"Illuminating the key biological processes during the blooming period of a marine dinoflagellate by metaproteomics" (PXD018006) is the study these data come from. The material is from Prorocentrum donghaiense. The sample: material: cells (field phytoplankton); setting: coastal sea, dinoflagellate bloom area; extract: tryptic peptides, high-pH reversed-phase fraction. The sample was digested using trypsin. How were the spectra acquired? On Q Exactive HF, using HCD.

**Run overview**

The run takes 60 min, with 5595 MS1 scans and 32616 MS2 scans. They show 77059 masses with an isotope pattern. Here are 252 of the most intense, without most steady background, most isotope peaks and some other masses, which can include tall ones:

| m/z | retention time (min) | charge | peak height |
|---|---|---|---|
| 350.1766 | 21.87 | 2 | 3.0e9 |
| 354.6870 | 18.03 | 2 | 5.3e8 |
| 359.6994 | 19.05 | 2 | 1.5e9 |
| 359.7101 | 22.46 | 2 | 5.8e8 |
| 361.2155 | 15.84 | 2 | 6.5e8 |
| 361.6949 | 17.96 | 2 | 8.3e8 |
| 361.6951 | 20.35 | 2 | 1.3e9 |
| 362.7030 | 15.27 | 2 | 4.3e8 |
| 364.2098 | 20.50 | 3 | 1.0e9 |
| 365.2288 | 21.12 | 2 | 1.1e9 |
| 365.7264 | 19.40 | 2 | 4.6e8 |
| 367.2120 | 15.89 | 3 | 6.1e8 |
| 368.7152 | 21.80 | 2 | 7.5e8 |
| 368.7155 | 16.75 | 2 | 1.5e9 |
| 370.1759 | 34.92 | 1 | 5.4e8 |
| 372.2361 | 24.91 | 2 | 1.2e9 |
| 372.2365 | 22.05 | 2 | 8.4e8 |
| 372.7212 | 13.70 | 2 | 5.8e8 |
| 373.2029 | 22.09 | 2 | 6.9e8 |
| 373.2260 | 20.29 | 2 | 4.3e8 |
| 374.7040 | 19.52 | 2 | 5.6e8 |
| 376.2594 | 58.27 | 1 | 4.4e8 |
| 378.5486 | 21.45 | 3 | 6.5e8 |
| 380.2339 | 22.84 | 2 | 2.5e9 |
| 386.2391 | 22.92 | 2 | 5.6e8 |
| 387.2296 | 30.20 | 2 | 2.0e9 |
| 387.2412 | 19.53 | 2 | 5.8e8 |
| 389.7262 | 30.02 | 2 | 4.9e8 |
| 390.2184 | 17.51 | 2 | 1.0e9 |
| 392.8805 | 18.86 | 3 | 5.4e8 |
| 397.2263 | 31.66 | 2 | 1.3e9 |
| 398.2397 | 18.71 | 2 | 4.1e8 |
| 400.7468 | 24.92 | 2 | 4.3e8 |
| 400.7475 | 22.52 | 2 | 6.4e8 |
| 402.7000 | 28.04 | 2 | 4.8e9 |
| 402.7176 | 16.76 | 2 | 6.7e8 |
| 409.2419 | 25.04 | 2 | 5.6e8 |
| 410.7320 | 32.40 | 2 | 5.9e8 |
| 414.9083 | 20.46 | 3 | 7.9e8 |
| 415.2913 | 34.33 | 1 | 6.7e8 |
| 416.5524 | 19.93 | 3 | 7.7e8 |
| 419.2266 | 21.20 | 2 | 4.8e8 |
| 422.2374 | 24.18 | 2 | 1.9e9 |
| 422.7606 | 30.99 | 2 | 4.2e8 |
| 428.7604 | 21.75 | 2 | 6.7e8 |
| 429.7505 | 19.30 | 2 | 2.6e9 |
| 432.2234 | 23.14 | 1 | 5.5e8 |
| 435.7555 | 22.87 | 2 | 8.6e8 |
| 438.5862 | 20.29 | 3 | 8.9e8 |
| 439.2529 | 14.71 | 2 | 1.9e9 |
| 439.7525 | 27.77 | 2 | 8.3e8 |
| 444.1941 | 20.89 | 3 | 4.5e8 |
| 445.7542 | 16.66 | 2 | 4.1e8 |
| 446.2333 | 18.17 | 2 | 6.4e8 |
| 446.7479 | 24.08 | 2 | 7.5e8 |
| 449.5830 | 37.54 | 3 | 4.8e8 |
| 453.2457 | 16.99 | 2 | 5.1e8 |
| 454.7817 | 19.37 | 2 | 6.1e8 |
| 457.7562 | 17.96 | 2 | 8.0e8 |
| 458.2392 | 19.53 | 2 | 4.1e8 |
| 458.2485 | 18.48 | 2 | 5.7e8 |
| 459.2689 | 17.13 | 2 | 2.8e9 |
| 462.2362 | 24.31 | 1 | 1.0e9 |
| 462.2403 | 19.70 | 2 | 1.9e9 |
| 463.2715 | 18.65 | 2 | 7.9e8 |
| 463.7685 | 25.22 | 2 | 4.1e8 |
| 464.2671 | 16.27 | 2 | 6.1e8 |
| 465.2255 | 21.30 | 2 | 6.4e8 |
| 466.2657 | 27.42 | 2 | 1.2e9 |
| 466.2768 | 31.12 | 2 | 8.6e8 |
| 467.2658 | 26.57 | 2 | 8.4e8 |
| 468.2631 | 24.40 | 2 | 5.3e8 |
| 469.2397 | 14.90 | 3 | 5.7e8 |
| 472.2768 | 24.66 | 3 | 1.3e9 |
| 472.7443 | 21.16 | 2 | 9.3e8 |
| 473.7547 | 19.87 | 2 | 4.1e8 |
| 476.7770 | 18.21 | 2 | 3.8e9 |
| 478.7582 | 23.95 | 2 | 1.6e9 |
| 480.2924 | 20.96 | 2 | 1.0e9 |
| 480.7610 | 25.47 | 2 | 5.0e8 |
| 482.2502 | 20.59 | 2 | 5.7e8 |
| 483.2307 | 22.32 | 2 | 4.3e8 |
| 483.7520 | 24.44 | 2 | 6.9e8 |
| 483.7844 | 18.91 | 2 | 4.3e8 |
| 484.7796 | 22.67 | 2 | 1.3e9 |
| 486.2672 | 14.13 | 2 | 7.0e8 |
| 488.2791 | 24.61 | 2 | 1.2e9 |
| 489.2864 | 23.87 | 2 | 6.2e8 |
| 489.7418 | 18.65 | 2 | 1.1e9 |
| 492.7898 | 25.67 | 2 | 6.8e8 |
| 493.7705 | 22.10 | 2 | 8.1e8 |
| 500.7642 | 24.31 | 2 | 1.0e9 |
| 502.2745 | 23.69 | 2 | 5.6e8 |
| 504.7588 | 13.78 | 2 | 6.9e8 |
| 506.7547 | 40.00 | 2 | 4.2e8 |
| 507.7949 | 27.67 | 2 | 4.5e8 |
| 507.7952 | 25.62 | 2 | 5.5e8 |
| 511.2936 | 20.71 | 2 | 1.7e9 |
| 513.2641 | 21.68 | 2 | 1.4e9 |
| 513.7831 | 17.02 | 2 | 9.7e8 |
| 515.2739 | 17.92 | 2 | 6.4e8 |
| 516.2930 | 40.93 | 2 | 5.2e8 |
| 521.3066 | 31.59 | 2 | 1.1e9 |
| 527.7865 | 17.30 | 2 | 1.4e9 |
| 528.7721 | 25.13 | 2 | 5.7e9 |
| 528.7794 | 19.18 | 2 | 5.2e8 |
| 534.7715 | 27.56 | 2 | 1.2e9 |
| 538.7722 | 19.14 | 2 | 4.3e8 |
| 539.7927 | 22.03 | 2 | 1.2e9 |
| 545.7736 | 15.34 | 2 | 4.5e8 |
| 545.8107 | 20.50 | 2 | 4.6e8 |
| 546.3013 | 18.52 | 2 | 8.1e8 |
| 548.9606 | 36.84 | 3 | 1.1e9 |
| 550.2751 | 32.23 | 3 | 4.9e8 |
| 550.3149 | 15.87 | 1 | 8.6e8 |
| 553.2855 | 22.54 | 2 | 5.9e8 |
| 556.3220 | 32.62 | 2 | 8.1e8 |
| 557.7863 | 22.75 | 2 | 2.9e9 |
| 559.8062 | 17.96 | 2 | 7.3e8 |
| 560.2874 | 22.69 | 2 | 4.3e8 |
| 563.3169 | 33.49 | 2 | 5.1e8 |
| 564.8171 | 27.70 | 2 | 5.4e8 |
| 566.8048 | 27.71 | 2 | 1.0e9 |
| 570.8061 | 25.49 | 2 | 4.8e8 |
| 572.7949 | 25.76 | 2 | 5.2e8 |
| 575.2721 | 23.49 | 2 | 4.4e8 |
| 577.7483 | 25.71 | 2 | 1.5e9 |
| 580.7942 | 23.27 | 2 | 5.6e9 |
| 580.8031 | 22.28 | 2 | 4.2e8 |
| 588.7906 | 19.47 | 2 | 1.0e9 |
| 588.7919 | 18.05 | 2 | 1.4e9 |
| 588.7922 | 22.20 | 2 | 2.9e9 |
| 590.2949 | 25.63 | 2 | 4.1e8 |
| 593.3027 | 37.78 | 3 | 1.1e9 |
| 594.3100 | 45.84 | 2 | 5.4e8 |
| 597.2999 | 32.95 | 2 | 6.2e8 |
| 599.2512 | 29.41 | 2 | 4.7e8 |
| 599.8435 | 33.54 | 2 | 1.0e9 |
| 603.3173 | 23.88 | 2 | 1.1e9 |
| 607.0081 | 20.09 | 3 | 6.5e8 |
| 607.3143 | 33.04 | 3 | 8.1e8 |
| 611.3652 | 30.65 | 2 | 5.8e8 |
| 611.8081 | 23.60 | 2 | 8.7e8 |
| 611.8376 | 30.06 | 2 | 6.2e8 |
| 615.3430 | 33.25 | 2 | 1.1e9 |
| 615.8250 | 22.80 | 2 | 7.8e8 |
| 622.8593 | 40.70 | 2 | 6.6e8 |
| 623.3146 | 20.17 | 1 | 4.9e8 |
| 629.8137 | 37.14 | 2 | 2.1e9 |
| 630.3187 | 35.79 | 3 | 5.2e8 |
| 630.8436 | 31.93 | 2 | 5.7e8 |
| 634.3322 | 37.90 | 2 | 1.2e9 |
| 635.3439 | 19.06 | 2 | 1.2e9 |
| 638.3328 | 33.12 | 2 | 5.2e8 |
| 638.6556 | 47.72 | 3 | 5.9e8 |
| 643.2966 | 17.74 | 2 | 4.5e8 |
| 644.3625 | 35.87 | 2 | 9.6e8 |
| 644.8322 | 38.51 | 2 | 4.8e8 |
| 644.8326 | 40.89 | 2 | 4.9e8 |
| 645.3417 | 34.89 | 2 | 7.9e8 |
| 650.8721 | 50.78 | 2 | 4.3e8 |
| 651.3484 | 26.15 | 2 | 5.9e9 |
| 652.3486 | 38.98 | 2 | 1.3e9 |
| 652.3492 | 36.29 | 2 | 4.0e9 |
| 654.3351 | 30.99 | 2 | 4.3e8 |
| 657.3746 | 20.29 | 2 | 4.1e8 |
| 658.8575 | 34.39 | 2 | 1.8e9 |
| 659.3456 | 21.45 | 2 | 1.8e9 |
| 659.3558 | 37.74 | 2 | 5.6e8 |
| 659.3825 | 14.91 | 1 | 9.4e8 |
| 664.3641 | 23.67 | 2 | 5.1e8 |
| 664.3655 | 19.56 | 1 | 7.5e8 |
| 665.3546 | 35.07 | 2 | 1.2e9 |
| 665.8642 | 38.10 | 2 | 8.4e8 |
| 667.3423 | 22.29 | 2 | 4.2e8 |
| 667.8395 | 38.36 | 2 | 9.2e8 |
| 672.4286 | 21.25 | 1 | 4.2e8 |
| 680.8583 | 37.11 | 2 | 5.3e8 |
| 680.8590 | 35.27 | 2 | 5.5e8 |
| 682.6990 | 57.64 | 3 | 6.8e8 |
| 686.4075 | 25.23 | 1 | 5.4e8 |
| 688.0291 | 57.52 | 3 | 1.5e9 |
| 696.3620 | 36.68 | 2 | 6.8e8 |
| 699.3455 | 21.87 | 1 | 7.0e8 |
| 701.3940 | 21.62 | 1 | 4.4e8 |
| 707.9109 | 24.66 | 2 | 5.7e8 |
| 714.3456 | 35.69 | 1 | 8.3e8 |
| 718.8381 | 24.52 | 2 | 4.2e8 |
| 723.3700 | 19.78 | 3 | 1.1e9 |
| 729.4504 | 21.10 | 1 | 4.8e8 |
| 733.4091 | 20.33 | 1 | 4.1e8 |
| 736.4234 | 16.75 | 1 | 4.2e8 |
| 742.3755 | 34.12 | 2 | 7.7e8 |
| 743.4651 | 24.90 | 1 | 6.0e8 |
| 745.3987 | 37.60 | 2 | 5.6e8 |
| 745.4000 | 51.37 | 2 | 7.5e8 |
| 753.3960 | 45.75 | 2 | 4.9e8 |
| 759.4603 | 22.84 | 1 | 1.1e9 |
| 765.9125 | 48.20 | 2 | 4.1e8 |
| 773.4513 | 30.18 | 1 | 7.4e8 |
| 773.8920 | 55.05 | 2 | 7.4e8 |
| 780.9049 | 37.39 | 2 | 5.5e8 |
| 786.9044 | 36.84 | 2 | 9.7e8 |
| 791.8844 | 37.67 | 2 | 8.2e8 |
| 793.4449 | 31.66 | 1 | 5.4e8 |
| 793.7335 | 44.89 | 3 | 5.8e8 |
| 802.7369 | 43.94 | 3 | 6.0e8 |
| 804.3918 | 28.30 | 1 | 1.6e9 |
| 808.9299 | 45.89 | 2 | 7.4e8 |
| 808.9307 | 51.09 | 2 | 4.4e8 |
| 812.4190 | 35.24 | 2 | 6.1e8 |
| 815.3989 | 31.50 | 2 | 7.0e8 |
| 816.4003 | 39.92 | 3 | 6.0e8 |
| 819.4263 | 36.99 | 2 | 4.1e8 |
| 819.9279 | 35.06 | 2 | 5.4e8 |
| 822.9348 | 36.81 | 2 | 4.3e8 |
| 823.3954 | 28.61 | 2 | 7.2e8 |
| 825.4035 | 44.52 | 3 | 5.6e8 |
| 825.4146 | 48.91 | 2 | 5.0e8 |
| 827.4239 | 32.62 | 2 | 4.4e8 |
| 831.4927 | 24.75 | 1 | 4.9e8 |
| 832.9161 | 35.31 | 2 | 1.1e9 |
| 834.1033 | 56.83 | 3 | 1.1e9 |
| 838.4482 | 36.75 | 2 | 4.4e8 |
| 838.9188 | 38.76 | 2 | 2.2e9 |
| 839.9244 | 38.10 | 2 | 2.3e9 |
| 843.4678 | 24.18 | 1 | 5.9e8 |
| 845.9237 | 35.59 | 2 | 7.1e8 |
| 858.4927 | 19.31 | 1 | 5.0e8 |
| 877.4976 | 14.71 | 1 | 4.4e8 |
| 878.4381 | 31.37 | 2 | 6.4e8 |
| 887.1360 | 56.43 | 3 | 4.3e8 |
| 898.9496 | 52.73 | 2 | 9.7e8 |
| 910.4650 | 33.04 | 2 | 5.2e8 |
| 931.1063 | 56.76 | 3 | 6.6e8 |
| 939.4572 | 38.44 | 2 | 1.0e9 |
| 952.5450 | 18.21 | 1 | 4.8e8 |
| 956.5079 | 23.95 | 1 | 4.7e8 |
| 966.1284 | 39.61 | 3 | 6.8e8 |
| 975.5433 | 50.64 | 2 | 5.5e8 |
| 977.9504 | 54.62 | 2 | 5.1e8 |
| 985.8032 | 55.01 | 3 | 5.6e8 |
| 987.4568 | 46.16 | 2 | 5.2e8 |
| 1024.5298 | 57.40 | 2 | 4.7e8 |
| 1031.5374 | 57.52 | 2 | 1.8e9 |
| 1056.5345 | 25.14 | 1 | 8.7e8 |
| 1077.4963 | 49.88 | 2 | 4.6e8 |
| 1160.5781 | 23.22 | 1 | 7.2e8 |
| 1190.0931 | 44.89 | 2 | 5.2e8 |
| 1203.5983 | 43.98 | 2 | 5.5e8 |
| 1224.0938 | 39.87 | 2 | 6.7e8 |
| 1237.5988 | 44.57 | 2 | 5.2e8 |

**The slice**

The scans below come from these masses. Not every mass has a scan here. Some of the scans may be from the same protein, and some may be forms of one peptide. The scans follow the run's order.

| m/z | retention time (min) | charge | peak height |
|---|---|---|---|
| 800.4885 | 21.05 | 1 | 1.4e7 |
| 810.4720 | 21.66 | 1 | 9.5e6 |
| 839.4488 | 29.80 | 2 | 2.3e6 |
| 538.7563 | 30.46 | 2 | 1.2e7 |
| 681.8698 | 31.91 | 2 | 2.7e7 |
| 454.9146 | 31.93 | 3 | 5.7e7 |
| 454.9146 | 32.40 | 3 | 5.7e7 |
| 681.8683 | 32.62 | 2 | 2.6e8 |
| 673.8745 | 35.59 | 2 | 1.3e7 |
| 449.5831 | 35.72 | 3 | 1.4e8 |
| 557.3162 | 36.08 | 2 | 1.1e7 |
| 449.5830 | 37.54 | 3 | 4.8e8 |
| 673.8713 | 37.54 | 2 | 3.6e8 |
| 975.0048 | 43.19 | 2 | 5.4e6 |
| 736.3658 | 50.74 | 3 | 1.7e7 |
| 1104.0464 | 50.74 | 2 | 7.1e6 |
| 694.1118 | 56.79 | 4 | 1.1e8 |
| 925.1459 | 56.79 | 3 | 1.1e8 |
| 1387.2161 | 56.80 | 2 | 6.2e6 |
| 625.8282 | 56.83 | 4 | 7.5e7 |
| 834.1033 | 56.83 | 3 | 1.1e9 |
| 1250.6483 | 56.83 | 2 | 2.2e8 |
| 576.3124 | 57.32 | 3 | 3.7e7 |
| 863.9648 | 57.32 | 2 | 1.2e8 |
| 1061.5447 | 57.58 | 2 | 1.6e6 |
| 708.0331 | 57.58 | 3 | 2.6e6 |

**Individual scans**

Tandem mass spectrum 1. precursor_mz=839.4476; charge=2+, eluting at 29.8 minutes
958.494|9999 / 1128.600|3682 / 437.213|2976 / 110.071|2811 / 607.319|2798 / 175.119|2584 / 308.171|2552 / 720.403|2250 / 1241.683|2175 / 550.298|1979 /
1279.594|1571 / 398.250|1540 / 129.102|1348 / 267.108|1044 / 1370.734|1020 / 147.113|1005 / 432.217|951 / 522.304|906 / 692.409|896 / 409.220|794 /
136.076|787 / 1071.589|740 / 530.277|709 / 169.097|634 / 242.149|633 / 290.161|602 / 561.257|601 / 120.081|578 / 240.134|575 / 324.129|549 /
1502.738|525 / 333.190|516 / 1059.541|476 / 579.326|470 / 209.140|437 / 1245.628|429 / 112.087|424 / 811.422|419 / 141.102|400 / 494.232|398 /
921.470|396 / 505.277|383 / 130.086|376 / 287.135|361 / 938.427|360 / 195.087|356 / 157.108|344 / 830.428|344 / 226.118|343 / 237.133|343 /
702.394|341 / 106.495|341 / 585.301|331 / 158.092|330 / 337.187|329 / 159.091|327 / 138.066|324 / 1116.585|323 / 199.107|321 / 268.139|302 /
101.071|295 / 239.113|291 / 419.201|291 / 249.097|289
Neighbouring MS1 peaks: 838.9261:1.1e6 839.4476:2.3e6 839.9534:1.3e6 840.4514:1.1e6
Plausible peptides: {"LGHELGIPASQLEASR": "90%"}
Peak identities: Imm-Q 101.071, Imm-H 110.071, Imm-R-NH3 112.087, internal PA-CO 141.102, y1-H2O 157.108, y1-NH3 158.092, internal PA 169.097, y1 175.119, internal GH 195.087, internal HE-CO 239.113, internal QL 242.149, internal HE-H2O 249.097, internal HE 267.108, internal ASQ 287.135, b3-H2O 290.161, b3 308.171, internal GHE 324.129, y3 333.190, a4 409.220, b4-H2O 419.201, b4 437.213, a5 522.304, b5 550.298, a6 579.326, b6 607.319, a7 692.409, b7-H2O 702.394, b7 720.403, y9 958.494, y11 1128.600, y12 1241.683, y13 1370.734

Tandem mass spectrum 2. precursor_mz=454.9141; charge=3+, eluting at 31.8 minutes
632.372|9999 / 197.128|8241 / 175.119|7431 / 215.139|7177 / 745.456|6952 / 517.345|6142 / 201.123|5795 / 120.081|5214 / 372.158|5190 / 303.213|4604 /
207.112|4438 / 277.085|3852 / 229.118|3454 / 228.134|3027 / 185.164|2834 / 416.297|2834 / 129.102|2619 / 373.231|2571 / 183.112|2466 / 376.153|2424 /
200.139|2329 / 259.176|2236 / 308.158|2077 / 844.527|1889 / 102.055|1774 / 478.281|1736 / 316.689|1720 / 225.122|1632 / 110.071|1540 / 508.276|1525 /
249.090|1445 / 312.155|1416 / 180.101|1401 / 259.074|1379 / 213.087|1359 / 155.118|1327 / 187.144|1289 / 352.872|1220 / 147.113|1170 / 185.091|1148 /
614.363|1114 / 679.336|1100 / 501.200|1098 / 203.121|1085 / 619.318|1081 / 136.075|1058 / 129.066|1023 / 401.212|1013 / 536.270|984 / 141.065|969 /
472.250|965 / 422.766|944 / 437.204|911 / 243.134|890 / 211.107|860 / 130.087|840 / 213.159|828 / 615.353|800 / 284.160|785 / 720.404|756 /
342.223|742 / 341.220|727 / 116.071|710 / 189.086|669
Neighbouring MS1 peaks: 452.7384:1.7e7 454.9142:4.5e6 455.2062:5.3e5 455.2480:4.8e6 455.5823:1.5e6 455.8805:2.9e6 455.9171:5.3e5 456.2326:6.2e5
Plausible peptides: {"ELM[Oxidation]EVIDTLKR": "99%"}
Peak identities: a1 102.055, y1 175.119, internal VI-CO 185.164, y3-NH3++ 200.139, internal EV-CO 201.123, internal EV-H2O 211.107, internal VI 213.159, a2 215.139, b2-H2O 225.122, internal EV 229.118, b2 243.134, internal M[Oxidation]E-CO 249.090, internal M[Oxidation]E-H2O 259.074, y4++ 259.176, internal M[Oxidation]E 277.085, y2 303.213, y5++ 316.689, b3-H2O 372.158, y6++ 373.231, internal M[Oxidation]EV 376.153, y3 416.297, y7++ 422.766, y8-H2O++ 478.281, b4-H2O 501.200, y4 517.345, y5-H2O 614.363, y5 632.372, y6 745.456, y7 844.527

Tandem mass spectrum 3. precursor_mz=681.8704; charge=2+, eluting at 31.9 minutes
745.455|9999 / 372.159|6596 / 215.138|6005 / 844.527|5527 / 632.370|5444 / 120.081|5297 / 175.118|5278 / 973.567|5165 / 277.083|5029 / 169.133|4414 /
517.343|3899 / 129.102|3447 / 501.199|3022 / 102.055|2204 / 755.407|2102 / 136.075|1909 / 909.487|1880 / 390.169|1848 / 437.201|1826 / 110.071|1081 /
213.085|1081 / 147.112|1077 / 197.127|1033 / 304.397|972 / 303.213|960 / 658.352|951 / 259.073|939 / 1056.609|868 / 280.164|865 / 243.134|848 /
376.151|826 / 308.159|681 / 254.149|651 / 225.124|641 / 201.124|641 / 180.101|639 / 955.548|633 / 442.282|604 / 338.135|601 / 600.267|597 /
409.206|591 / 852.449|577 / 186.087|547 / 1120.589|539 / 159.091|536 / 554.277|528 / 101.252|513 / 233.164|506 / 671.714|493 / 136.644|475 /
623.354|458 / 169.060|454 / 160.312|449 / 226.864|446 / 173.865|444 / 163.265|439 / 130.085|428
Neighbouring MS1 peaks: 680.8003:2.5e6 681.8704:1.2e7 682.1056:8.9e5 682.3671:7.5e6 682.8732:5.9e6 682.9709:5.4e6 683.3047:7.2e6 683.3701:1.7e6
Same neutral mass as scan 2, at another charge and at about the same time. The peaks in common include that scan's b2, y1, y2, y4, y5, y6 and y7.
Plausible peptides: {"ELM[Oxidation]EVIDTLKR": "99%"}
Peak identities: a1 102.055, y1 175.118, a2 215.138, b2-H2O 225.124, b2 243.134, internal M[Oxidation]E-H2O 259.073, internal M[Oxidation]E 277.083, y2 303.213, b3-H2O 372.159, internal M[Oxidation]EV 376.151, b3 390.169, b4-H2O 501.199, y4 517.343, b5-CH4SO 554.277, b5-H2O 600.267, y5 632.370, y6 745.455, y7 844.527, y8-H2O 955.548, y8 973.567, y9-CH4SO 1056.609, y9 1120.589

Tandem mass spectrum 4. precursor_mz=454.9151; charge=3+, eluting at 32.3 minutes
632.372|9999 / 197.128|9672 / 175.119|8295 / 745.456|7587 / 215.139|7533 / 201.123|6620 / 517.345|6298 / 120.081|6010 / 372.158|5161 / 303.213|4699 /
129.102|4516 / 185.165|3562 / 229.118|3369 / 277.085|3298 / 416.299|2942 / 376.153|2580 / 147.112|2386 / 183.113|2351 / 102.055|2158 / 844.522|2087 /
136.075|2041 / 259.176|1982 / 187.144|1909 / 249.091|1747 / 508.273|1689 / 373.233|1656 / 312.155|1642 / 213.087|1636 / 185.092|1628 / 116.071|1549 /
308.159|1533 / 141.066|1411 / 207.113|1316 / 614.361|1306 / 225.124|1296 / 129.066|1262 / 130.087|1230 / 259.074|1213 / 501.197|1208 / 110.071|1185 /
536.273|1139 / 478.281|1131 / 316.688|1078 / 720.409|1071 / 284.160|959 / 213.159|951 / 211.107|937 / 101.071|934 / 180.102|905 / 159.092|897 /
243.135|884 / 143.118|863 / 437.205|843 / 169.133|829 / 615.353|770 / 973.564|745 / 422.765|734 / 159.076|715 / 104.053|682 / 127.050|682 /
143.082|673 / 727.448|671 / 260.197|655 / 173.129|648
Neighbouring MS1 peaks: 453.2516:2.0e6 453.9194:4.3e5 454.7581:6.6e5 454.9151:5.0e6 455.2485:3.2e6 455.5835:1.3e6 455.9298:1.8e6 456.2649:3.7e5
The same neutral mass as scan 3, at another charge and at about the same time. Shared peaks include that scan's b2, y1, y2, y4, y5, y6, y7 and y8.
Plausible peptides: {"ELM[Oxidation]EVIDTLKR": "99%"}
Peak identities: a1 102.055, Imm-M 104.053, y1 175.119, internal VI-CO 185.165, internal EV-CO 201.123, internal EV-H2O 211.107, internal VI 213.159, a2 215.139, b2-H2O 225.124, internal EV 229.118, b2 243.135, internal M[Oxidation]E-CO 249.091, internal M[Oxidation]E-H2O 259.074, y4++ 259.176, internal M[Oxidation]E 277.085, y2 303.213, y5++ 316.688, b3-H2O 372.158, y6++ 373.233, internal M[Oxidation]EV 376.153, y3 416.299, y7++ 422.765, y8-H2O++ 478.281, b4-H2O 501.197, y4 517.345, y5-H2O 614.361, y5-NH3 615.353, y5 632.372, y6-H2O 727.448, y6 745.456, y7 844.522, y8 973.564

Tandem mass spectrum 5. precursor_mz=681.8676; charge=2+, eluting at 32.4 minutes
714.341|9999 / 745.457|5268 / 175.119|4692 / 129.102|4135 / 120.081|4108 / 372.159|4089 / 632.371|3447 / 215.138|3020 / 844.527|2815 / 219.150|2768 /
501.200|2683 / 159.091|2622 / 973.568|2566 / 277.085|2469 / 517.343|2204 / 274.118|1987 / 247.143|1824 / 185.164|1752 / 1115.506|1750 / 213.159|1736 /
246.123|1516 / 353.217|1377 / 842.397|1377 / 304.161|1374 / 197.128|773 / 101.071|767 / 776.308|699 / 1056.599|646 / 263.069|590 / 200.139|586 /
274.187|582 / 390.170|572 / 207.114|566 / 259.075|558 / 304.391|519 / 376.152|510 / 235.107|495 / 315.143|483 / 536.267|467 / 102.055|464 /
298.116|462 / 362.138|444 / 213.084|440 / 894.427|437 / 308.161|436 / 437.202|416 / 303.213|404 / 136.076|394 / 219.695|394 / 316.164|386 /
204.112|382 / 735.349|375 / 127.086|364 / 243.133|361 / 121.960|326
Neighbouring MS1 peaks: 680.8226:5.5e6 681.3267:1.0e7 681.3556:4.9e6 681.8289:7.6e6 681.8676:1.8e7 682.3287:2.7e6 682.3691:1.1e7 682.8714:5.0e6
The same neutral mass as scan 2, at another charge. Shared peaks include scan 2's b2, y1, y2, y4, y5, y6 and y7.
Plausible peptides: {"ELM[Oxidation]EVIDTLKR": "99%"}
Peak identities: a1 102.055, y1 175.119, a2 215.138, b2 243.133, y2 303.213, b3-H2O 372.159, internal M[Oxidation]EV 376.152, b3 390.170, b4-H2O 501.200, y4 517.343, y5 632.371, y6 745.457, y7 844.527, y8 973.568, y9-CH4SO 1056.599

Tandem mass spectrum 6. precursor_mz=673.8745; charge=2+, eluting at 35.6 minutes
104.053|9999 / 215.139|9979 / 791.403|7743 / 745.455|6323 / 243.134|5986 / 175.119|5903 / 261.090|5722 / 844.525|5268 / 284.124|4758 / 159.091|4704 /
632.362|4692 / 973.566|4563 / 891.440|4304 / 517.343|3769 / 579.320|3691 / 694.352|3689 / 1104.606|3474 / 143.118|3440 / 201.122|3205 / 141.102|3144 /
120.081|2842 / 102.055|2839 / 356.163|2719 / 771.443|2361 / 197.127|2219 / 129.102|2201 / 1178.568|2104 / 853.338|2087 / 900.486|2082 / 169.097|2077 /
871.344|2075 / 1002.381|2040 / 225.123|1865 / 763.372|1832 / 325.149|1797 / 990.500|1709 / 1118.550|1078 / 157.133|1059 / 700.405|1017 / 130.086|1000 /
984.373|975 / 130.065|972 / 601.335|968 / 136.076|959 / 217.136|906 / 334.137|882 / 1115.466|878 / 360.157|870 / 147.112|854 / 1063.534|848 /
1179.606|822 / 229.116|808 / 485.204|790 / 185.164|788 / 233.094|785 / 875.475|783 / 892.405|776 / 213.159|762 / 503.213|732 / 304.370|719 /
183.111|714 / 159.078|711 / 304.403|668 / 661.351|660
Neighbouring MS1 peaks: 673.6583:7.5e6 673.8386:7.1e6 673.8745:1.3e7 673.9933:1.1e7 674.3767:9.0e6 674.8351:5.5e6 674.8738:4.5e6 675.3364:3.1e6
Compared with scan 2, the neutral mass is about 15.99 Da lighter. Recurring here: that scan's b2, y1, y4, y6 and y7.
Plausible peptides: {"ELMEVIDTLKR": "90%"}
Peak identities: a1 102.055, Imm-M 104.053, y1 175.119, internal VI-CO 185.164, internal EV-CO 201.122, internal VI 213.159, a2 215.139, b2-H2O 225.123, internal EV 229.116, internal ME-CO 233.094, b2 243.134, internal ME 261.090, b3-H2O 356.163, internal MEV 360.157, b4-H2O 485.204, b4 503.213, y4 517.343, y6 745.455, y7 844.525, y8 973.566, y9 1104.606

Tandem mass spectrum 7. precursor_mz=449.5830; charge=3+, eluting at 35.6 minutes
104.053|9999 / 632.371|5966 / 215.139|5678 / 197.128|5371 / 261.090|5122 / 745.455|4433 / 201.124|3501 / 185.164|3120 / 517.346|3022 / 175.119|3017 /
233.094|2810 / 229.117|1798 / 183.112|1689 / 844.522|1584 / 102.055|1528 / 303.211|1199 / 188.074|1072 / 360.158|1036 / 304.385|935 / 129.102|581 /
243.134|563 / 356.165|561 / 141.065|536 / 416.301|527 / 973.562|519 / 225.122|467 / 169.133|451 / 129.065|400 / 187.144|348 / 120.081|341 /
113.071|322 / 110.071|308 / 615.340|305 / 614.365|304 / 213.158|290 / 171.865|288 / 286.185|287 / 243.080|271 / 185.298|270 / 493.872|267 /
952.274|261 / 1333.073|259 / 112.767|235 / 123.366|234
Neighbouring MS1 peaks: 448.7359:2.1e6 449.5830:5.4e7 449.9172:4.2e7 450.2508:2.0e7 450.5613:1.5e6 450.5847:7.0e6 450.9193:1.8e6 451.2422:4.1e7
Same neutral mass as scan 6, at another charge and at about the same time. The peaks in common include scan 6's b2, y1, y4, y6, y7 and y8.
Plausible peptides: {"ELMEVIDTLKR": "99%"}
Peak identities: a1 102.055, Imm-M 104.053, y1 175.119, internal VI-CO 185.164, internal EV-CO 201.124, internal VI 213.158, a2 215.139, b2-H2O 225.122, internal EV 229.117, internal ME-CO 233.094, internal ME-H2O 243.080, b2 243.134, internal ME 261.090, y2-NH3 286.185, y2 303.211, b3-H2O 356.165, internal MEV 360.158, y3 416.301, y4 517.346, y5-H2O 614.365, y5-NH3 615.340, y5 632.371, y6 745.455, y7 844.522, y8 973.562

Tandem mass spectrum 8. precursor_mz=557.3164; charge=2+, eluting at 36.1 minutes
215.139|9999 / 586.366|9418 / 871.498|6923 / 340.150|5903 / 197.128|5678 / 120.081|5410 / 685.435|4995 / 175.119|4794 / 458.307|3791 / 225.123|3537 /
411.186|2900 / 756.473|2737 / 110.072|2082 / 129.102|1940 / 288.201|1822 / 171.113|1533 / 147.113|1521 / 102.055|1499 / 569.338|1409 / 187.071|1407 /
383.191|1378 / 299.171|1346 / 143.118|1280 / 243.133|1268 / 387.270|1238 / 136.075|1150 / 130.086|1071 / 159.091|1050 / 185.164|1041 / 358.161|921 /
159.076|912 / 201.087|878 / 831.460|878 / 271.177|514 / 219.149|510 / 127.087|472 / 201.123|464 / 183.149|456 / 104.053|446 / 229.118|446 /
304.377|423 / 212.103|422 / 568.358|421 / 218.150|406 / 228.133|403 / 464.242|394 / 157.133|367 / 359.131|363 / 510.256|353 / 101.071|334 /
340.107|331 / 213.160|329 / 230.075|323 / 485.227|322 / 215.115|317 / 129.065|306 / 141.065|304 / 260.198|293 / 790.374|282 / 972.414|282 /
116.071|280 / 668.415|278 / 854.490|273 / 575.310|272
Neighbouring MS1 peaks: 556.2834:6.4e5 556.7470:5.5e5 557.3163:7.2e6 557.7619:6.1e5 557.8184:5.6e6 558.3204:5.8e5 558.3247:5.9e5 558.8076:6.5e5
Plausible peptides: {"ELDAVQAVLR": "99%"}
Peak identities: Imm-Q 101.071, a1 102.055, internal AV-CO 143.118, internal DA-CO 159.076, internal AV 171.113, y1 175.119, internal VL-CO 185.164, internal DA 187.071, internal LD-CO 201.123, internal VL 213.160, a2 215.139, b2-H2O 225.123, internal VQ 228.133, internal LD 229.118, b2 243.133, y2-NH3 271.177, y2 288.201, internal AVQ 299.171, b3-H2O 340.150, b3 358.161, y3 387.270, b4-H2O 411.186, y4 458.307, b5-H2O 510.256, y5-NH3 569.338, y5 586.366, y6 685.435, y7 756.473, y8 871.498

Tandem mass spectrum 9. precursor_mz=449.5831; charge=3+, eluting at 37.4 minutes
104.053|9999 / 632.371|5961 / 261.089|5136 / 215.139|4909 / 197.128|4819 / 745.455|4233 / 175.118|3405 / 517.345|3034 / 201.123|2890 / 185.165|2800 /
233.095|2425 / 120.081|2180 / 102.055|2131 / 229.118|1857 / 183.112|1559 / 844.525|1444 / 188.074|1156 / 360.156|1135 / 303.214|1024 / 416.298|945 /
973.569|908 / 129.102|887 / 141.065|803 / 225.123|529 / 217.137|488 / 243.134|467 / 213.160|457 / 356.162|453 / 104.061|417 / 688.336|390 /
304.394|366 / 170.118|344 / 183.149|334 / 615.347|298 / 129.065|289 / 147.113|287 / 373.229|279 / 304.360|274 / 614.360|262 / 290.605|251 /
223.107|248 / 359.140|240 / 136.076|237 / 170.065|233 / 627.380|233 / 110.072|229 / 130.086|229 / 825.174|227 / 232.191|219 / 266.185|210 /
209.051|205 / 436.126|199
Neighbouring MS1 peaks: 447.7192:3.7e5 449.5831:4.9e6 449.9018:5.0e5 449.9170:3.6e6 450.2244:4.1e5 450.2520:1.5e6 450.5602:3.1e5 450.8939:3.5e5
The same precursor as scan 7, but 2 min later. Shared peaks include that scan's y1, y2, y3, y4, y5, y6, y7 and y8.
Plausible peptides: {"ELMEVIDTLKR": "99%"}
Peak identities: a1 102.055, Imm-M 104.053, y1 175.118, internal VI-CO 185.165, internal EV-CO 201.123, internal VI 213.160, a2 215.139, b2-H2O 225.123, internal EV 229.118, internal ME-CO 233.095, b2 243.134, internal ME 261.089, y2 303.214, b3-H2O 356.162, internal MEV 360.156, y6++ 373.229, y3 416.298, y4 517.345, y5-H2O 614.360, y5-NH3 615.347, y5 632.371, y6 745.455, y7 844.525, y8 973.569

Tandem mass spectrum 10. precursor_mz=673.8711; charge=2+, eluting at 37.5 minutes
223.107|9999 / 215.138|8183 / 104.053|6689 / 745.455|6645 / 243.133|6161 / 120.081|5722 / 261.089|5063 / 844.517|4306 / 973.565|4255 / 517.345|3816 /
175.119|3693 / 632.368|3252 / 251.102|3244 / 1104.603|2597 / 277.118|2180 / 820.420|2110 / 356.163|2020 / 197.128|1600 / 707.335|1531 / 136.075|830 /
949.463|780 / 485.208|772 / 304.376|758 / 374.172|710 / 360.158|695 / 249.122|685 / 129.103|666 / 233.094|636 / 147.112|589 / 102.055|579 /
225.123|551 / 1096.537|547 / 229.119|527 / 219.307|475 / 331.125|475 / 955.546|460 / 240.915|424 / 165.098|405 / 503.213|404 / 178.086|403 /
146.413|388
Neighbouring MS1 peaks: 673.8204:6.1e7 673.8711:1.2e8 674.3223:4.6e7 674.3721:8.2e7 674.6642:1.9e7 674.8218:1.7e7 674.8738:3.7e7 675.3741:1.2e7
The same neutral mass as scan 9, in a different charge state and at about the same time. The peaks in common include scan 9's b2, y1, y4, y5, y6, y7 and y8.
Plausible peptides: {"ELMEVIDTLKR": "99%"}
Peak identities: a1 102.055, Imm-M 104.053, y1 175.119, a2 215.138, b2-H2O 225.123, internal EV 229.119, internal ME-CO 233.094, b2 243.133, internal ME 261.089, b3-H2O 356.163, internal MEV 360.158, b3 374.172, b4-H2O 485.208, b4 503.213, y4 517.345, y5 632.368, y6 745.455, y7 844.517, y8-H2O 955.546, y8 973.565, y9 1104.603

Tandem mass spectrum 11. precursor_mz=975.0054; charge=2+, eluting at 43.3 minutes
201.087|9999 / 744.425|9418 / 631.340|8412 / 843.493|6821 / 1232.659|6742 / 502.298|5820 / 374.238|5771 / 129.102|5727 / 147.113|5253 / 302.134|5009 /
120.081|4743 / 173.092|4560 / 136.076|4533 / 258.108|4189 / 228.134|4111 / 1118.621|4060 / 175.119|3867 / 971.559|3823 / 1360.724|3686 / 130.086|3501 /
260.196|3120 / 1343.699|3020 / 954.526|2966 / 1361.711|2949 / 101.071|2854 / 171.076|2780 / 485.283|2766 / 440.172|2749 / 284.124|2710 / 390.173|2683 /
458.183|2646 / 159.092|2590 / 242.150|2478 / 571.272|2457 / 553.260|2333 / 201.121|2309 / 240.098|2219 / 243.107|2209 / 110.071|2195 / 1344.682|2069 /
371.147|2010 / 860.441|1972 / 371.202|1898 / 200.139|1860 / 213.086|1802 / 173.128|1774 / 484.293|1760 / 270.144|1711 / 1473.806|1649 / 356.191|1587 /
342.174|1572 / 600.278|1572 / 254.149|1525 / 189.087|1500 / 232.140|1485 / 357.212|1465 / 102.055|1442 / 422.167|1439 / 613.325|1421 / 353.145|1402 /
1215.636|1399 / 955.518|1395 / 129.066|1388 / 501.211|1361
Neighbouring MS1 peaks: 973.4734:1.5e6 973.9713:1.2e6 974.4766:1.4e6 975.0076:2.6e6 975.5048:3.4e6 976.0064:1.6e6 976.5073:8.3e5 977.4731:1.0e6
Plausible peptides: {"AETSSLQNFQVLSQNLR[Methyl]": "25%"}
Peak identities: Imm-Q 101.071, Imm-E 102.055, Imm-F 120.081, internal TS-H2O 171.076, a2 173.092, internal SL-CO 173.128, internal TS 189.087, internal QV-CO 200.139, b2 201.087, internal SL 201.121, internal QV 228.134, internal LQ 242.150, internal QN 243.107, b3-H2O 284.124, b3 302.134, internal LQN 356.191, b4-H2O 371.147, internal QNF 390.173, b5-H2O 458.183, b6-H2O 571.272, y5-H2O 613.325, y5 631.340, y6 744.425, y7 843.493, y8-NH3 954.526, y8 971.559, y9 1118.621, y10-NH3 1215.636, y10 1232.659, y11-NH3 1343.699, y11 1360.724, y12 1473.806

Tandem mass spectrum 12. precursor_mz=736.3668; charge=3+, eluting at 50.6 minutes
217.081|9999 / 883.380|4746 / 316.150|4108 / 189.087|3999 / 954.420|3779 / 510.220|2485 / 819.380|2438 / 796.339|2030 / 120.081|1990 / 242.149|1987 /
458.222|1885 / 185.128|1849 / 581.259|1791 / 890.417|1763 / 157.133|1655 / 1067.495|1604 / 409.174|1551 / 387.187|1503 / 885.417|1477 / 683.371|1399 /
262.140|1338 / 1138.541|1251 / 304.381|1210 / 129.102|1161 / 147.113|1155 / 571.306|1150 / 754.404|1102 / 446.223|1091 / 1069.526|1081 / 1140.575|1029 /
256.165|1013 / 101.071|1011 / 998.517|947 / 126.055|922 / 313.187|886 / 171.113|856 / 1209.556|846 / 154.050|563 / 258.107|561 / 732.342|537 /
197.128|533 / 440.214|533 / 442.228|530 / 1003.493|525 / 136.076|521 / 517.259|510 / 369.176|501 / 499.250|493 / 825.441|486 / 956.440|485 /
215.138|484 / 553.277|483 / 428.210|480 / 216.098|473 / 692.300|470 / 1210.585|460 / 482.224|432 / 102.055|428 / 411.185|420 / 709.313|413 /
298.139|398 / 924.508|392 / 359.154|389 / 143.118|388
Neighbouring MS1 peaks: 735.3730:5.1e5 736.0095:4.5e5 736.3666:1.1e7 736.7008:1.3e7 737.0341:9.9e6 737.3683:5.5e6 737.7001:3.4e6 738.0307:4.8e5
Plausible peptides: {"SEVAALQEGLAALASSQATM[Oxidation]DK": "99%"}
Peak identities: Imm-Q 101.071, Imm-E 102.055, y1-H2O 129.102, internal VA-CO 143.118, y1 147.113, internal AL-CO 157.133, internal VA 171.113, internal AL 185.128, a2 189.087, internal SQ 216.098, b2 217.081, internal LQ 242.149, internal AAL 256.165, internal QE 258.107, y2 262.140, b3-H2O 298.139, internal ALQ 313.187, b3 316.150, b4-H2O 369.176, b4 387.187, y3 409.174, internal LQEG 428.210, b5-H2O 440.214, internal ALQE 442.228, y4-CH4SO 446.223, b5 458.222, y4 510.220, y5-CH4SO 517.259, b6 571.306, y5 581.259, y6-NH3 692.300, y6 709.313, y7 796.339, y8-CH4SO 819.380, y8 883.380, b9 885.417, y9-CH4SO 890.417, y9 954.420, b10 998.517, y10 1067.495, y11 1138.541, b12 1140.575, y12 1209.556

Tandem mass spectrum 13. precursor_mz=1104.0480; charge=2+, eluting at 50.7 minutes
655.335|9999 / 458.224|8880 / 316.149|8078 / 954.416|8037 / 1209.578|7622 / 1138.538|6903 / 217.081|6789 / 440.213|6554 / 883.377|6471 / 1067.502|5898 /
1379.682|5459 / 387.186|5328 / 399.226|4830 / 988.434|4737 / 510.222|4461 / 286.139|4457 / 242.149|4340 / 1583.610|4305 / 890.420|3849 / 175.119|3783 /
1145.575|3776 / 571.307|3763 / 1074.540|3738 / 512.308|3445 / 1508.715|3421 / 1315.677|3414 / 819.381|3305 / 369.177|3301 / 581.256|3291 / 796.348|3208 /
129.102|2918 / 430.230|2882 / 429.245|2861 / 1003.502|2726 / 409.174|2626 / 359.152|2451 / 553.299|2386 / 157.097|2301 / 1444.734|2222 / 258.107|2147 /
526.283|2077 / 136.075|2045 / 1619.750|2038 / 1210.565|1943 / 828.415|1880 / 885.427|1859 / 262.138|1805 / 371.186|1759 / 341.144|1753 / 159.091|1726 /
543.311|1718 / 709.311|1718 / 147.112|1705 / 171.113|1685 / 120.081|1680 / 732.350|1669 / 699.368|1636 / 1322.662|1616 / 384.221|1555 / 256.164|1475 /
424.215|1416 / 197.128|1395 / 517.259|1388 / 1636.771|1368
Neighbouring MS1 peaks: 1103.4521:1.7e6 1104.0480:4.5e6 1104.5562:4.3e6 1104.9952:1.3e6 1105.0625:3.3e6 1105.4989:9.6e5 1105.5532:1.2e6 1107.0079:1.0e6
The same neutral mass as scan 12, at another charge and at about the same time. Shared peaks include scan 12's y5, y6, y7, y8, y9, y10, y11 and y12.
Plausible peptides: {"SEVAALQEGLAALASSQATM[Oxidation]DK": "99%"}
Peak identities: y1-H2O 129.102, y1 147.112, internal VA 171.113, b2 217.081, internal LQ 242.149, internal AAL 256.164, internal QE 258.107, y2 262.138, b3 316.149, b4-H2O 369.177, internal AALQ 384.221, b4 387.186, y3 409.174, a5 430.230, b5-H2O 440.213, b5 458.224, y4 510.222, y5-CH4SO 517.259, a6 543.311, b6-H2O 553.299, b6 571.307, y5 581.256, b7 699.368, y6 709.311, y7-CH4SO 732.350, y7 796.348, y8-CH4SO 819.381, b8 828.415, y8 883.377, b9 885.427, y9-CH4SO 890.420, y9 954.416, y10-CH4SO 1003.502, y10 1067.502, y11-CH4SO 1074.540, y11 1138.538, y12-CH4SO 1145.575, y12 1209.578, y14-CH4SO 1315.677, y13 1322.662, y14 1379.682, y15 1508.715, y16-NH3 1619.750, y16 1636.771

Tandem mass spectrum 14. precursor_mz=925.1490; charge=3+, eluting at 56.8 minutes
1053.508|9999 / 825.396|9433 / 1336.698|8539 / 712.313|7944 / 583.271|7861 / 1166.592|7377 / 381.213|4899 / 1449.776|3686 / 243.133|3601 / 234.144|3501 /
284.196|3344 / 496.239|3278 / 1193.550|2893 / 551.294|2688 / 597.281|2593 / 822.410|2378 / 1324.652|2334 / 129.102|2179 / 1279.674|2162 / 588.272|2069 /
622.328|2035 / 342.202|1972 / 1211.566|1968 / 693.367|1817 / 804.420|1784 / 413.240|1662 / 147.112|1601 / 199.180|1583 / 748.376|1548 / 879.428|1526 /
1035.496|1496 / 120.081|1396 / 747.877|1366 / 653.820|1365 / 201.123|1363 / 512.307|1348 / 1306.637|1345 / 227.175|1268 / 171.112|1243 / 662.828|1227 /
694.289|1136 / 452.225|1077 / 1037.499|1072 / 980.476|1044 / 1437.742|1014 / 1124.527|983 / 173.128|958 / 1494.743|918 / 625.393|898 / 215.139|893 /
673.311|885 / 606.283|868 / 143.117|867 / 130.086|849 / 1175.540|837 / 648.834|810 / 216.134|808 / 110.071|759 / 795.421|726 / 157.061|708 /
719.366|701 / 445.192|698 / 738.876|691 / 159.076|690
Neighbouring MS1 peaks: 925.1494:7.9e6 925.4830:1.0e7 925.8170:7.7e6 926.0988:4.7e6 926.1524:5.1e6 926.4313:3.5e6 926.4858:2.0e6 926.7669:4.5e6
Plausible peptides: no confident match

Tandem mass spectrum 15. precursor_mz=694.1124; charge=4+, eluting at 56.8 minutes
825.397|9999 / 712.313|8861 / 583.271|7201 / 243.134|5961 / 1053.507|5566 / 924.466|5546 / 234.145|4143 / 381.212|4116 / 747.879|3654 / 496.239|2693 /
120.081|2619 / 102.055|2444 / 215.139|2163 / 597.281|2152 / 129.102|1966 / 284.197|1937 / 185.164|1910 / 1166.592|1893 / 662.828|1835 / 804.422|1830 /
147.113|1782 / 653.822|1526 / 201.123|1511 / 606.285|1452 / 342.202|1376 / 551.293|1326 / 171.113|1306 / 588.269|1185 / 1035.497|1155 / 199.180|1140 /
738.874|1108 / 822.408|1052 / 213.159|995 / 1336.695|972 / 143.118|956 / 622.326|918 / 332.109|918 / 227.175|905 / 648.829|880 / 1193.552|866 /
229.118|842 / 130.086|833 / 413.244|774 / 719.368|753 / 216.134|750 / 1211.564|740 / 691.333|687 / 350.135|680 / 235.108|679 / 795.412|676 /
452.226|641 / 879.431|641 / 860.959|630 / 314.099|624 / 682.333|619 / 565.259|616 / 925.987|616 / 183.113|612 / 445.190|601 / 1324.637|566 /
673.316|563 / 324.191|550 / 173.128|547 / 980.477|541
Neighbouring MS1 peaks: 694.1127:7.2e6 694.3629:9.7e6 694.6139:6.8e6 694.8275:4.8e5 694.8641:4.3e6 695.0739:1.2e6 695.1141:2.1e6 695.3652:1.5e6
Plausible peptides: no reliable match

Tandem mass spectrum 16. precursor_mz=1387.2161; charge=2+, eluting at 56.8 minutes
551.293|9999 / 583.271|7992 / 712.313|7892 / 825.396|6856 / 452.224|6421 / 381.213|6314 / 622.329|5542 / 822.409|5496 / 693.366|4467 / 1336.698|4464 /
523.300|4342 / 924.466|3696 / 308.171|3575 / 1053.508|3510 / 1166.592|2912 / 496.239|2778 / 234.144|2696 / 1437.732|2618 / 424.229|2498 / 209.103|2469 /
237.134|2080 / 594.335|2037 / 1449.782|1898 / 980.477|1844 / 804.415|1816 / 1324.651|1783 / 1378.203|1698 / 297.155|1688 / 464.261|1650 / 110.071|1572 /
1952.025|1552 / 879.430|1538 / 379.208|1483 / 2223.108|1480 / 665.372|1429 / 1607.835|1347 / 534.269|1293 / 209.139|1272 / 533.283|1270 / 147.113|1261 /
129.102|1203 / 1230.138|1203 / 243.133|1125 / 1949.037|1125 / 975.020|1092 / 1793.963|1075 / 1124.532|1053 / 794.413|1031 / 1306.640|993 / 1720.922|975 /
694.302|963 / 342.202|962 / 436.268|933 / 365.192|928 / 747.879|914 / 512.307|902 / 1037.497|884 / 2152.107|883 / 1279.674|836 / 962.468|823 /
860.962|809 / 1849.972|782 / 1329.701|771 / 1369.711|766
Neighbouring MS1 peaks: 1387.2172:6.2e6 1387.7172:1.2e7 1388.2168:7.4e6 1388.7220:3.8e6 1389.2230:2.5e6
Plausible peptides: unassigned

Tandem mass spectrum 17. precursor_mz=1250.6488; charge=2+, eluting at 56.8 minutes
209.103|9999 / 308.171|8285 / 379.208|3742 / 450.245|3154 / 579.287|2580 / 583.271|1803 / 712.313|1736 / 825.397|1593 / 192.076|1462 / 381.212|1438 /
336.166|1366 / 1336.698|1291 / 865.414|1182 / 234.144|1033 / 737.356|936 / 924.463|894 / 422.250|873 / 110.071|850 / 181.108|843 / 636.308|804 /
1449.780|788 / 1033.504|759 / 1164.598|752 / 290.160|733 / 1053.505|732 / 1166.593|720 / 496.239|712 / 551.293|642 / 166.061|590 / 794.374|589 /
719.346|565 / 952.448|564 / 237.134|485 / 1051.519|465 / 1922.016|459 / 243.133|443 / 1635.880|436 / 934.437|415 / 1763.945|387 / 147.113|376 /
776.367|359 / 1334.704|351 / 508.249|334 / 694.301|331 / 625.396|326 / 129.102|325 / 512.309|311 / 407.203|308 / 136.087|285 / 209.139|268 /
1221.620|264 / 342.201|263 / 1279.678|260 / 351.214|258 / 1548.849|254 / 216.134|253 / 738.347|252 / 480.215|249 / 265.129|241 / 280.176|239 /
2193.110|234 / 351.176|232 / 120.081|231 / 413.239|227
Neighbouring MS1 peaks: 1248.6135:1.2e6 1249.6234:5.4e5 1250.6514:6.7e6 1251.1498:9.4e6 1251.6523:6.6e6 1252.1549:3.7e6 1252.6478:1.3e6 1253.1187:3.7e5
Plausible peptides: {"AHVAAEGAGSSIIGLLEVIESDFSK": "95%"}
Peak identities: Imm-H 110.071, Imm-F 120.081, y1-H2O 129.102, y1 147.113, a2 181.108, b2 209.103, internal HV-CO 209.139, y2-H2O 216.134, y2 234.144, internal HV 237.134, internal LE 243.133, a3 280.176, b3-H2O 290.160, b3 308.171, internal LEV 342.201, a4 351.214, b4 379.208, y3 381.212, internal GLLE 413.239, a5 422.250, b5 450.245, y4 496.239, a6 551.293, b6 579.287, y5 583.271, b7 636.308, y6-H2O 694.301, y6 712.313, y7 825.397, y8 924.463, b12-H2O 1033.504, b12 1051.519, y9 1053.505, b13 1164.598, y10 1166.593, b14 1221.620, y11 1279.678, b15 1334.704, y12 1336.698, y13 1449.780, y19 1922.016, y22 2193.110

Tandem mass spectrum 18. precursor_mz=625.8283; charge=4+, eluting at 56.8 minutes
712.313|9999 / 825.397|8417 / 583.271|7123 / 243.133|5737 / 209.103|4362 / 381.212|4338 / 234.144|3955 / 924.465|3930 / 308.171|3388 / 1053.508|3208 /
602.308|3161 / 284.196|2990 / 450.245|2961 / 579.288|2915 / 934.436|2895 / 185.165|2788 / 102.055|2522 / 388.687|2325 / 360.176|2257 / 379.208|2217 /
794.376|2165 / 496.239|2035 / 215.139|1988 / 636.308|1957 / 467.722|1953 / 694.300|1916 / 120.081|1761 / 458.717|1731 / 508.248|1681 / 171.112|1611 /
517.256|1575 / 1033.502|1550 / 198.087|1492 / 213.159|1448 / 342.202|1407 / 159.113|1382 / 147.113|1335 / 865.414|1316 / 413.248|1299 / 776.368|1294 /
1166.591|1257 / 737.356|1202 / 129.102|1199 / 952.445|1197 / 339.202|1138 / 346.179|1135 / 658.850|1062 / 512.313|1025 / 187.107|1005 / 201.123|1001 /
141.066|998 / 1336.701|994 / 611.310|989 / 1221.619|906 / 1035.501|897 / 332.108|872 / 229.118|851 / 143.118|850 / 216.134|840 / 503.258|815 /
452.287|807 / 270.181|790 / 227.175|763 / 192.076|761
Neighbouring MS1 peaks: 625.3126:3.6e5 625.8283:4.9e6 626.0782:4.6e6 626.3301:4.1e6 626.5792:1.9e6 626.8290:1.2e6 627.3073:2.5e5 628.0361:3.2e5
Same neutral mass as scan 17, at another charge and at about the same time. Shared peaks include that scan's y4, y5, y6, y7, y8, y9, y10 and y12.
Plausible peptides: {"AHVAAEGAGSSIIGLLEVIESDFSK": "98%"}
Peak identities: Imm-E 102.055, Imm-F 120.081, y1-H2O 129.102, internal VA-CO 143.118, y1 147.113, internal VA 171.112, internal VI-CO 185.165, internal SI 201.123, b2 209.103, internal VI 213.159, internal LE-CO 215.139, y2-H2O 216.134, internal II 227.175, internal EV 229.118, y2 234.144, internal LE 243.133, internal IIG 284.196, b3 308.171, internal ESD 332.108, internal LEV 342.202, b4 379.208, y3 381.212, b5 450.245, y4 496.239, b12-H2O++ 517.256, b6 579.288, y5 583.271, b14-H2O++ 602.308, b14++ 611.310, b7 636.308, b15-H2O++ 658.850, y6-H2O 694.300, y6 712.313, y7 825.397, y8 924.465, b12-H2O 1033.502, y9-H2O 1035.501, y9 1053.508, y10 1166.591, b14 1221.619, y12 1336.701

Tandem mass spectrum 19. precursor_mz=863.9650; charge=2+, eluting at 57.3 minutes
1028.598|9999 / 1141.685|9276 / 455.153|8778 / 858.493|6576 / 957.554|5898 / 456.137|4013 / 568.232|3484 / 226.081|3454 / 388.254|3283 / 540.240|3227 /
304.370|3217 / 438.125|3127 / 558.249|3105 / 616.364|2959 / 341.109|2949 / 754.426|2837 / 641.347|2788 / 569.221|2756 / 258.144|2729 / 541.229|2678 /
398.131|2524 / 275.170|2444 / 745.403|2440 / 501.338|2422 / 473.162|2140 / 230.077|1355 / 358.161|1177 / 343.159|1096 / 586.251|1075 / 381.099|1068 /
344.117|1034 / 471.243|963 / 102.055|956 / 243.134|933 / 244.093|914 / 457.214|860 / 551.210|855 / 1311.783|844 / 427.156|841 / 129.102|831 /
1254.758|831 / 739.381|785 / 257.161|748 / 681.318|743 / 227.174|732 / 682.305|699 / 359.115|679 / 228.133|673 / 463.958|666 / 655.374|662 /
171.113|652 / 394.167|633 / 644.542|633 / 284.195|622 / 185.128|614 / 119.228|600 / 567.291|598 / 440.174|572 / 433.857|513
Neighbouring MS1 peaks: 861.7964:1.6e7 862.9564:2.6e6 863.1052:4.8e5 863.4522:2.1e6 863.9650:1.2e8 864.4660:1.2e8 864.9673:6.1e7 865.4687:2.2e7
Plausible peptides: {"ENDGGIIAVLEDLLQK": "99%"}
Peak identities: a1 102.055, y1-H2O 129.102, internal GI 171.113, internal IA 185.128, b2-H2O 226.081, internal II 227.174, internal GGI 228.133, internal ND 230.077, internal LE 243.134, b2 244.093, y2-H2O 257.161, y2-NH3 258.144, y2 275.170, internal GII 284.195, b3-H2O 341.109, internal DGGI 343.159, internal NDGG 344.117, internal LED 358.161, b3 359.115, y3 388.254, b4-H2O 398.131, b5-H2O 455.153, b5-NH3 456.137, internal LEDL 471.243, b5 473.162, y4 501.338, a6 558.249, b6-H2O 568.232, b6-NH3 569.221, b6 586.251, y5 616.364, b7-H2O 681.318, b7-NH3 682.305, y6 745.403, y7 858.493, y8 957.554, y9 1028.598, y10 1141.685, y11 1254.758, y12 1311.783

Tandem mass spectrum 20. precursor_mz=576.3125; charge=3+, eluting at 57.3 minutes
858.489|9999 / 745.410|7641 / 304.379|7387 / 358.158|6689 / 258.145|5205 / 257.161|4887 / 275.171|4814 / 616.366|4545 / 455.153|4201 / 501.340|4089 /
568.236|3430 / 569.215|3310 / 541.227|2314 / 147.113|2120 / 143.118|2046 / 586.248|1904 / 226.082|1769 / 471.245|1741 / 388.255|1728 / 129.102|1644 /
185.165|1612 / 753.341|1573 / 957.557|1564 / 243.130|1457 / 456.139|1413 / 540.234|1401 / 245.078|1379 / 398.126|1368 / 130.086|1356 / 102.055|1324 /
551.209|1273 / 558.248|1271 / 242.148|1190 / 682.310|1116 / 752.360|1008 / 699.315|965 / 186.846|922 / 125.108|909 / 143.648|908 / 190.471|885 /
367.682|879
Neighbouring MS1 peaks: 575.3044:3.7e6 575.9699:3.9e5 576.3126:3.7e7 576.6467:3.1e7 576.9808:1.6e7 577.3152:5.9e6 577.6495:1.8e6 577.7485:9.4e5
Same neutral mass as scan 19, at another charge and at about the same time. The peaks in common include that scan's b6, y2, y3, y4, y5, y6, y7 and y8.
Plausible peptides: {"ENDGGIIAVLEDLLQK": "99%"}
Peak identities: a1 102.055, y1-H2O 129.102, y1-NH3 130.086, y1 147.113, b2-H2O 226.082, internal LQ 242.148, internal ED 245.078, y2-H2O 257.161, y2-NH3 258.145, y2 275.171, internal LED 358.158, y3 388.255, b4-H2O 398.126, b5-H2O 455.153, b5-NH3 456.139, internal LEDL 471.245, y4 501.340, a6 558.248, b6-H2O 568.236, b6-NH3 569.215, b6 586.248, y5 616.366, b7-NH3 682.310, y6 745.410, b8-H2O 752.360, b8-NH3 753.341, y7 858.489, y8 957.557

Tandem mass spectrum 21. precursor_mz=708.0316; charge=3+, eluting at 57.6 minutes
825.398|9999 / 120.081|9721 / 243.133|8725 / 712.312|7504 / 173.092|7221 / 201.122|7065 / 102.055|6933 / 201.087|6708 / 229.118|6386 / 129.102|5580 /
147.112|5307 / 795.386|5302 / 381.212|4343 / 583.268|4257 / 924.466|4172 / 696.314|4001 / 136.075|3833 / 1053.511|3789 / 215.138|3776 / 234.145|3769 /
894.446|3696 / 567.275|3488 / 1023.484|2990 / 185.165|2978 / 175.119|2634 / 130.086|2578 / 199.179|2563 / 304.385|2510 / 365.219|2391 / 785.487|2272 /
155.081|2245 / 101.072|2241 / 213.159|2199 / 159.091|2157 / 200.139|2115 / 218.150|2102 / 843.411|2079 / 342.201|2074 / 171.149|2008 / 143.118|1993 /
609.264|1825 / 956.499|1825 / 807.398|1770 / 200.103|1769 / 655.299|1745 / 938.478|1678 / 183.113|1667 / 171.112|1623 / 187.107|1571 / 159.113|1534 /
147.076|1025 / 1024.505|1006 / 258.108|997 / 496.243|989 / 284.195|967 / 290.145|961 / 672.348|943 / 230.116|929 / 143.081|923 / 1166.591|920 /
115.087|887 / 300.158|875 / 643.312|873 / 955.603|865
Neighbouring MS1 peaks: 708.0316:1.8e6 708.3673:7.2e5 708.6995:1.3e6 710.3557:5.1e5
Against scan 17, the neutral mass is about 378.21 Da lighter. The peaks in common include scan 17's y3, y4, y5, y6, y7, y8, y9 and y10. Moved by the same mass: scan 17's b14 to 843.411 (b10 here), b15 to 956.499 (b11 here).
Plausible peptides: {"AEGAGSSIIGLLEVIESDFSK": "99%"}
Peak identities: Imm-E 102.055, Imm-F 120.081, y1-H2O 129.102, y1-NH3 130.086, internal IG-CO 143.118, y1 147.112, internal IG 171.112, a2 173.092, internal SI-H2O 183.113, internal VI-CO 185.165, b2 201.087, internal SI 201.122, internal VI 213.159, internal LE-CO 215.138, internal EV 229.118, a3 230.116, y2 234.145, internal LE 243.133, b3 258.108, internal IIG 284.195, internal LEV 342.201, y3 381.212, y4 496.243, y5 583.268, b8-H2O 655.299, y6 712.312, y7 825.398, b10 843.411, y8 924.466, b11 956.499, y9 1053.511, y10 1166.591

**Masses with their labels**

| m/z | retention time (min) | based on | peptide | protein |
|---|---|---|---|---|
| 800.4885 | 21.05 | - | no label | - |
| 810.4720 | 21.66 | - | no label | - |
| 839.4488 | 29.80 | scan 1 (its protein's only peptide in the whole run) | LGHELGIPASQLEASR | isopentenyl-diphosphate Delta-isomerase (A0ABN9TE63) (rests on one peptide) |
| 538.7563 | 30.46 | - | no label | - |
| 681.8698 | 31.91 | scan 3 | ELM[Oxidation]EVIDTLKR | Uncharacterized protein (A0ABN9TJQ6) |
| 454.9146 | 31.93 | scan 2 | ELM[Oxidation]EVIDTLKR | Uncharacterized protein (A0ABN9TJQ6) |
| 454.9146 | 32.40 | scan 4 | ELM[Oxidation]EVIDTLKR | Uncharacterized protein (A0ABN9TJQ6) |
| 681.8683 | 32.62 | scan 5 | ELM[Oxidation]EVIDTLKR | Uncharacterized protein (A0ABN9TJQ6) |
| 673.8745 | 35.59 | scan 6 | ELMEVIDTLKR | Uncharacterized protein (A0ABN9TJQ6) |
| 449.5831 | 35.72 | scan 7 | ELMEVIDTLKR | Uncharacterized protein (A0ABN9TJQ6) |
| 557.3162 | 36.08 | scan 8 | ELDAVQAVLR | Uncharacterized protein (A0ABN9TJQ6) |
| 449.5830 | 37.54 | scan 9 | ELMEVIDTLKR | Uncharacterized protein (A0ABN9TJQ6) |
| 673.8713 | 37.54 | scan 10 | ELMEVIDTLKR | Uncharacterized protein (A0ABN9TJQ6) |
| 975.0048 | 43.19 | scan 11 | AETSSLQNFQVLSQNLR[Methyl] (only a guess) | Uncharacterized protein (A0ABN9TJQ6), if the peptide is right |
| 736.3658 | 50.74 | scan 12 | SEVAALQEGLAALASSQATM[Oxidation]DK | Uncharacterized protein (A0ABN9TJQ6) |
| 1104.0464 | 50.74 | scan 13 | SEVAALQEGLAALASSQATM[Oxidation]DK | Uncharacterized protein (A0ABN9TJQ6) |
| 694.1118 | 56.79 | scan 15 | no label | - |
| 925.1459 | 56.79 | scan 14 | no label | - |
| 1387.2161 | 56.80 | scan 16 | no label | - |
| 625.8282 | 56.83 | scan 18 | AHVAAEGAGSSIIGLLEVIESDFSK | Uncharacterized protein (A0ABN9TJQ6) |
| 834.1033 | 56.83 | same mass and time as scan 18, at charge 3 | AHVAAEGAGSSIIGLLEVIESDFSK | Uncharacterized protein (A0ABN9TJQ6) |
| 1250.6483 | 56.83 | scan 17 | AHVAAEGAGSSIIGLLEVIESDFSK | Uncharacterized protein (A0ABN9TJQ6) |
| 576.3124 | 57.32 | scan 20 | ENDGGIIAVLEDLLQK | Uncharacterized protein (A0ABN9TJQ6) |
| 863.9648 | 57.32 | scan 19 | ENDGGIIAVLEDLLQK | Uncharacterized protein (A0ABN9TJQ6) |
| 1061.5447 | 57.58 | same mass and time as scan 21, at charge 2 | AEGAGSSIIGLLEVIESDFSK | Uncharacterized protein (A0ABN9TJQ6) |
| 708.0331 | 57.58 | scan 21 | AEGAGSSIIGLLEVIESDFSK | Uncharacterized protein (A0ABN9TJQ6) |

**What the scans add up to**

- Scans 2, 3, 4, 5, 6, 7, 8, 9, 10, 12, 13, 17, 18, 19, 20 and 21: 6 peptides of Uncharacterized protein (PCOR1329_LOCUS39573, A0ABN9TJQ6, Prorocentrum cordatum). These scans cover residues 127-137, 219-234, 478-499, 538-562 and 623-632 of its 687 residues. Scan 11 may belong here too.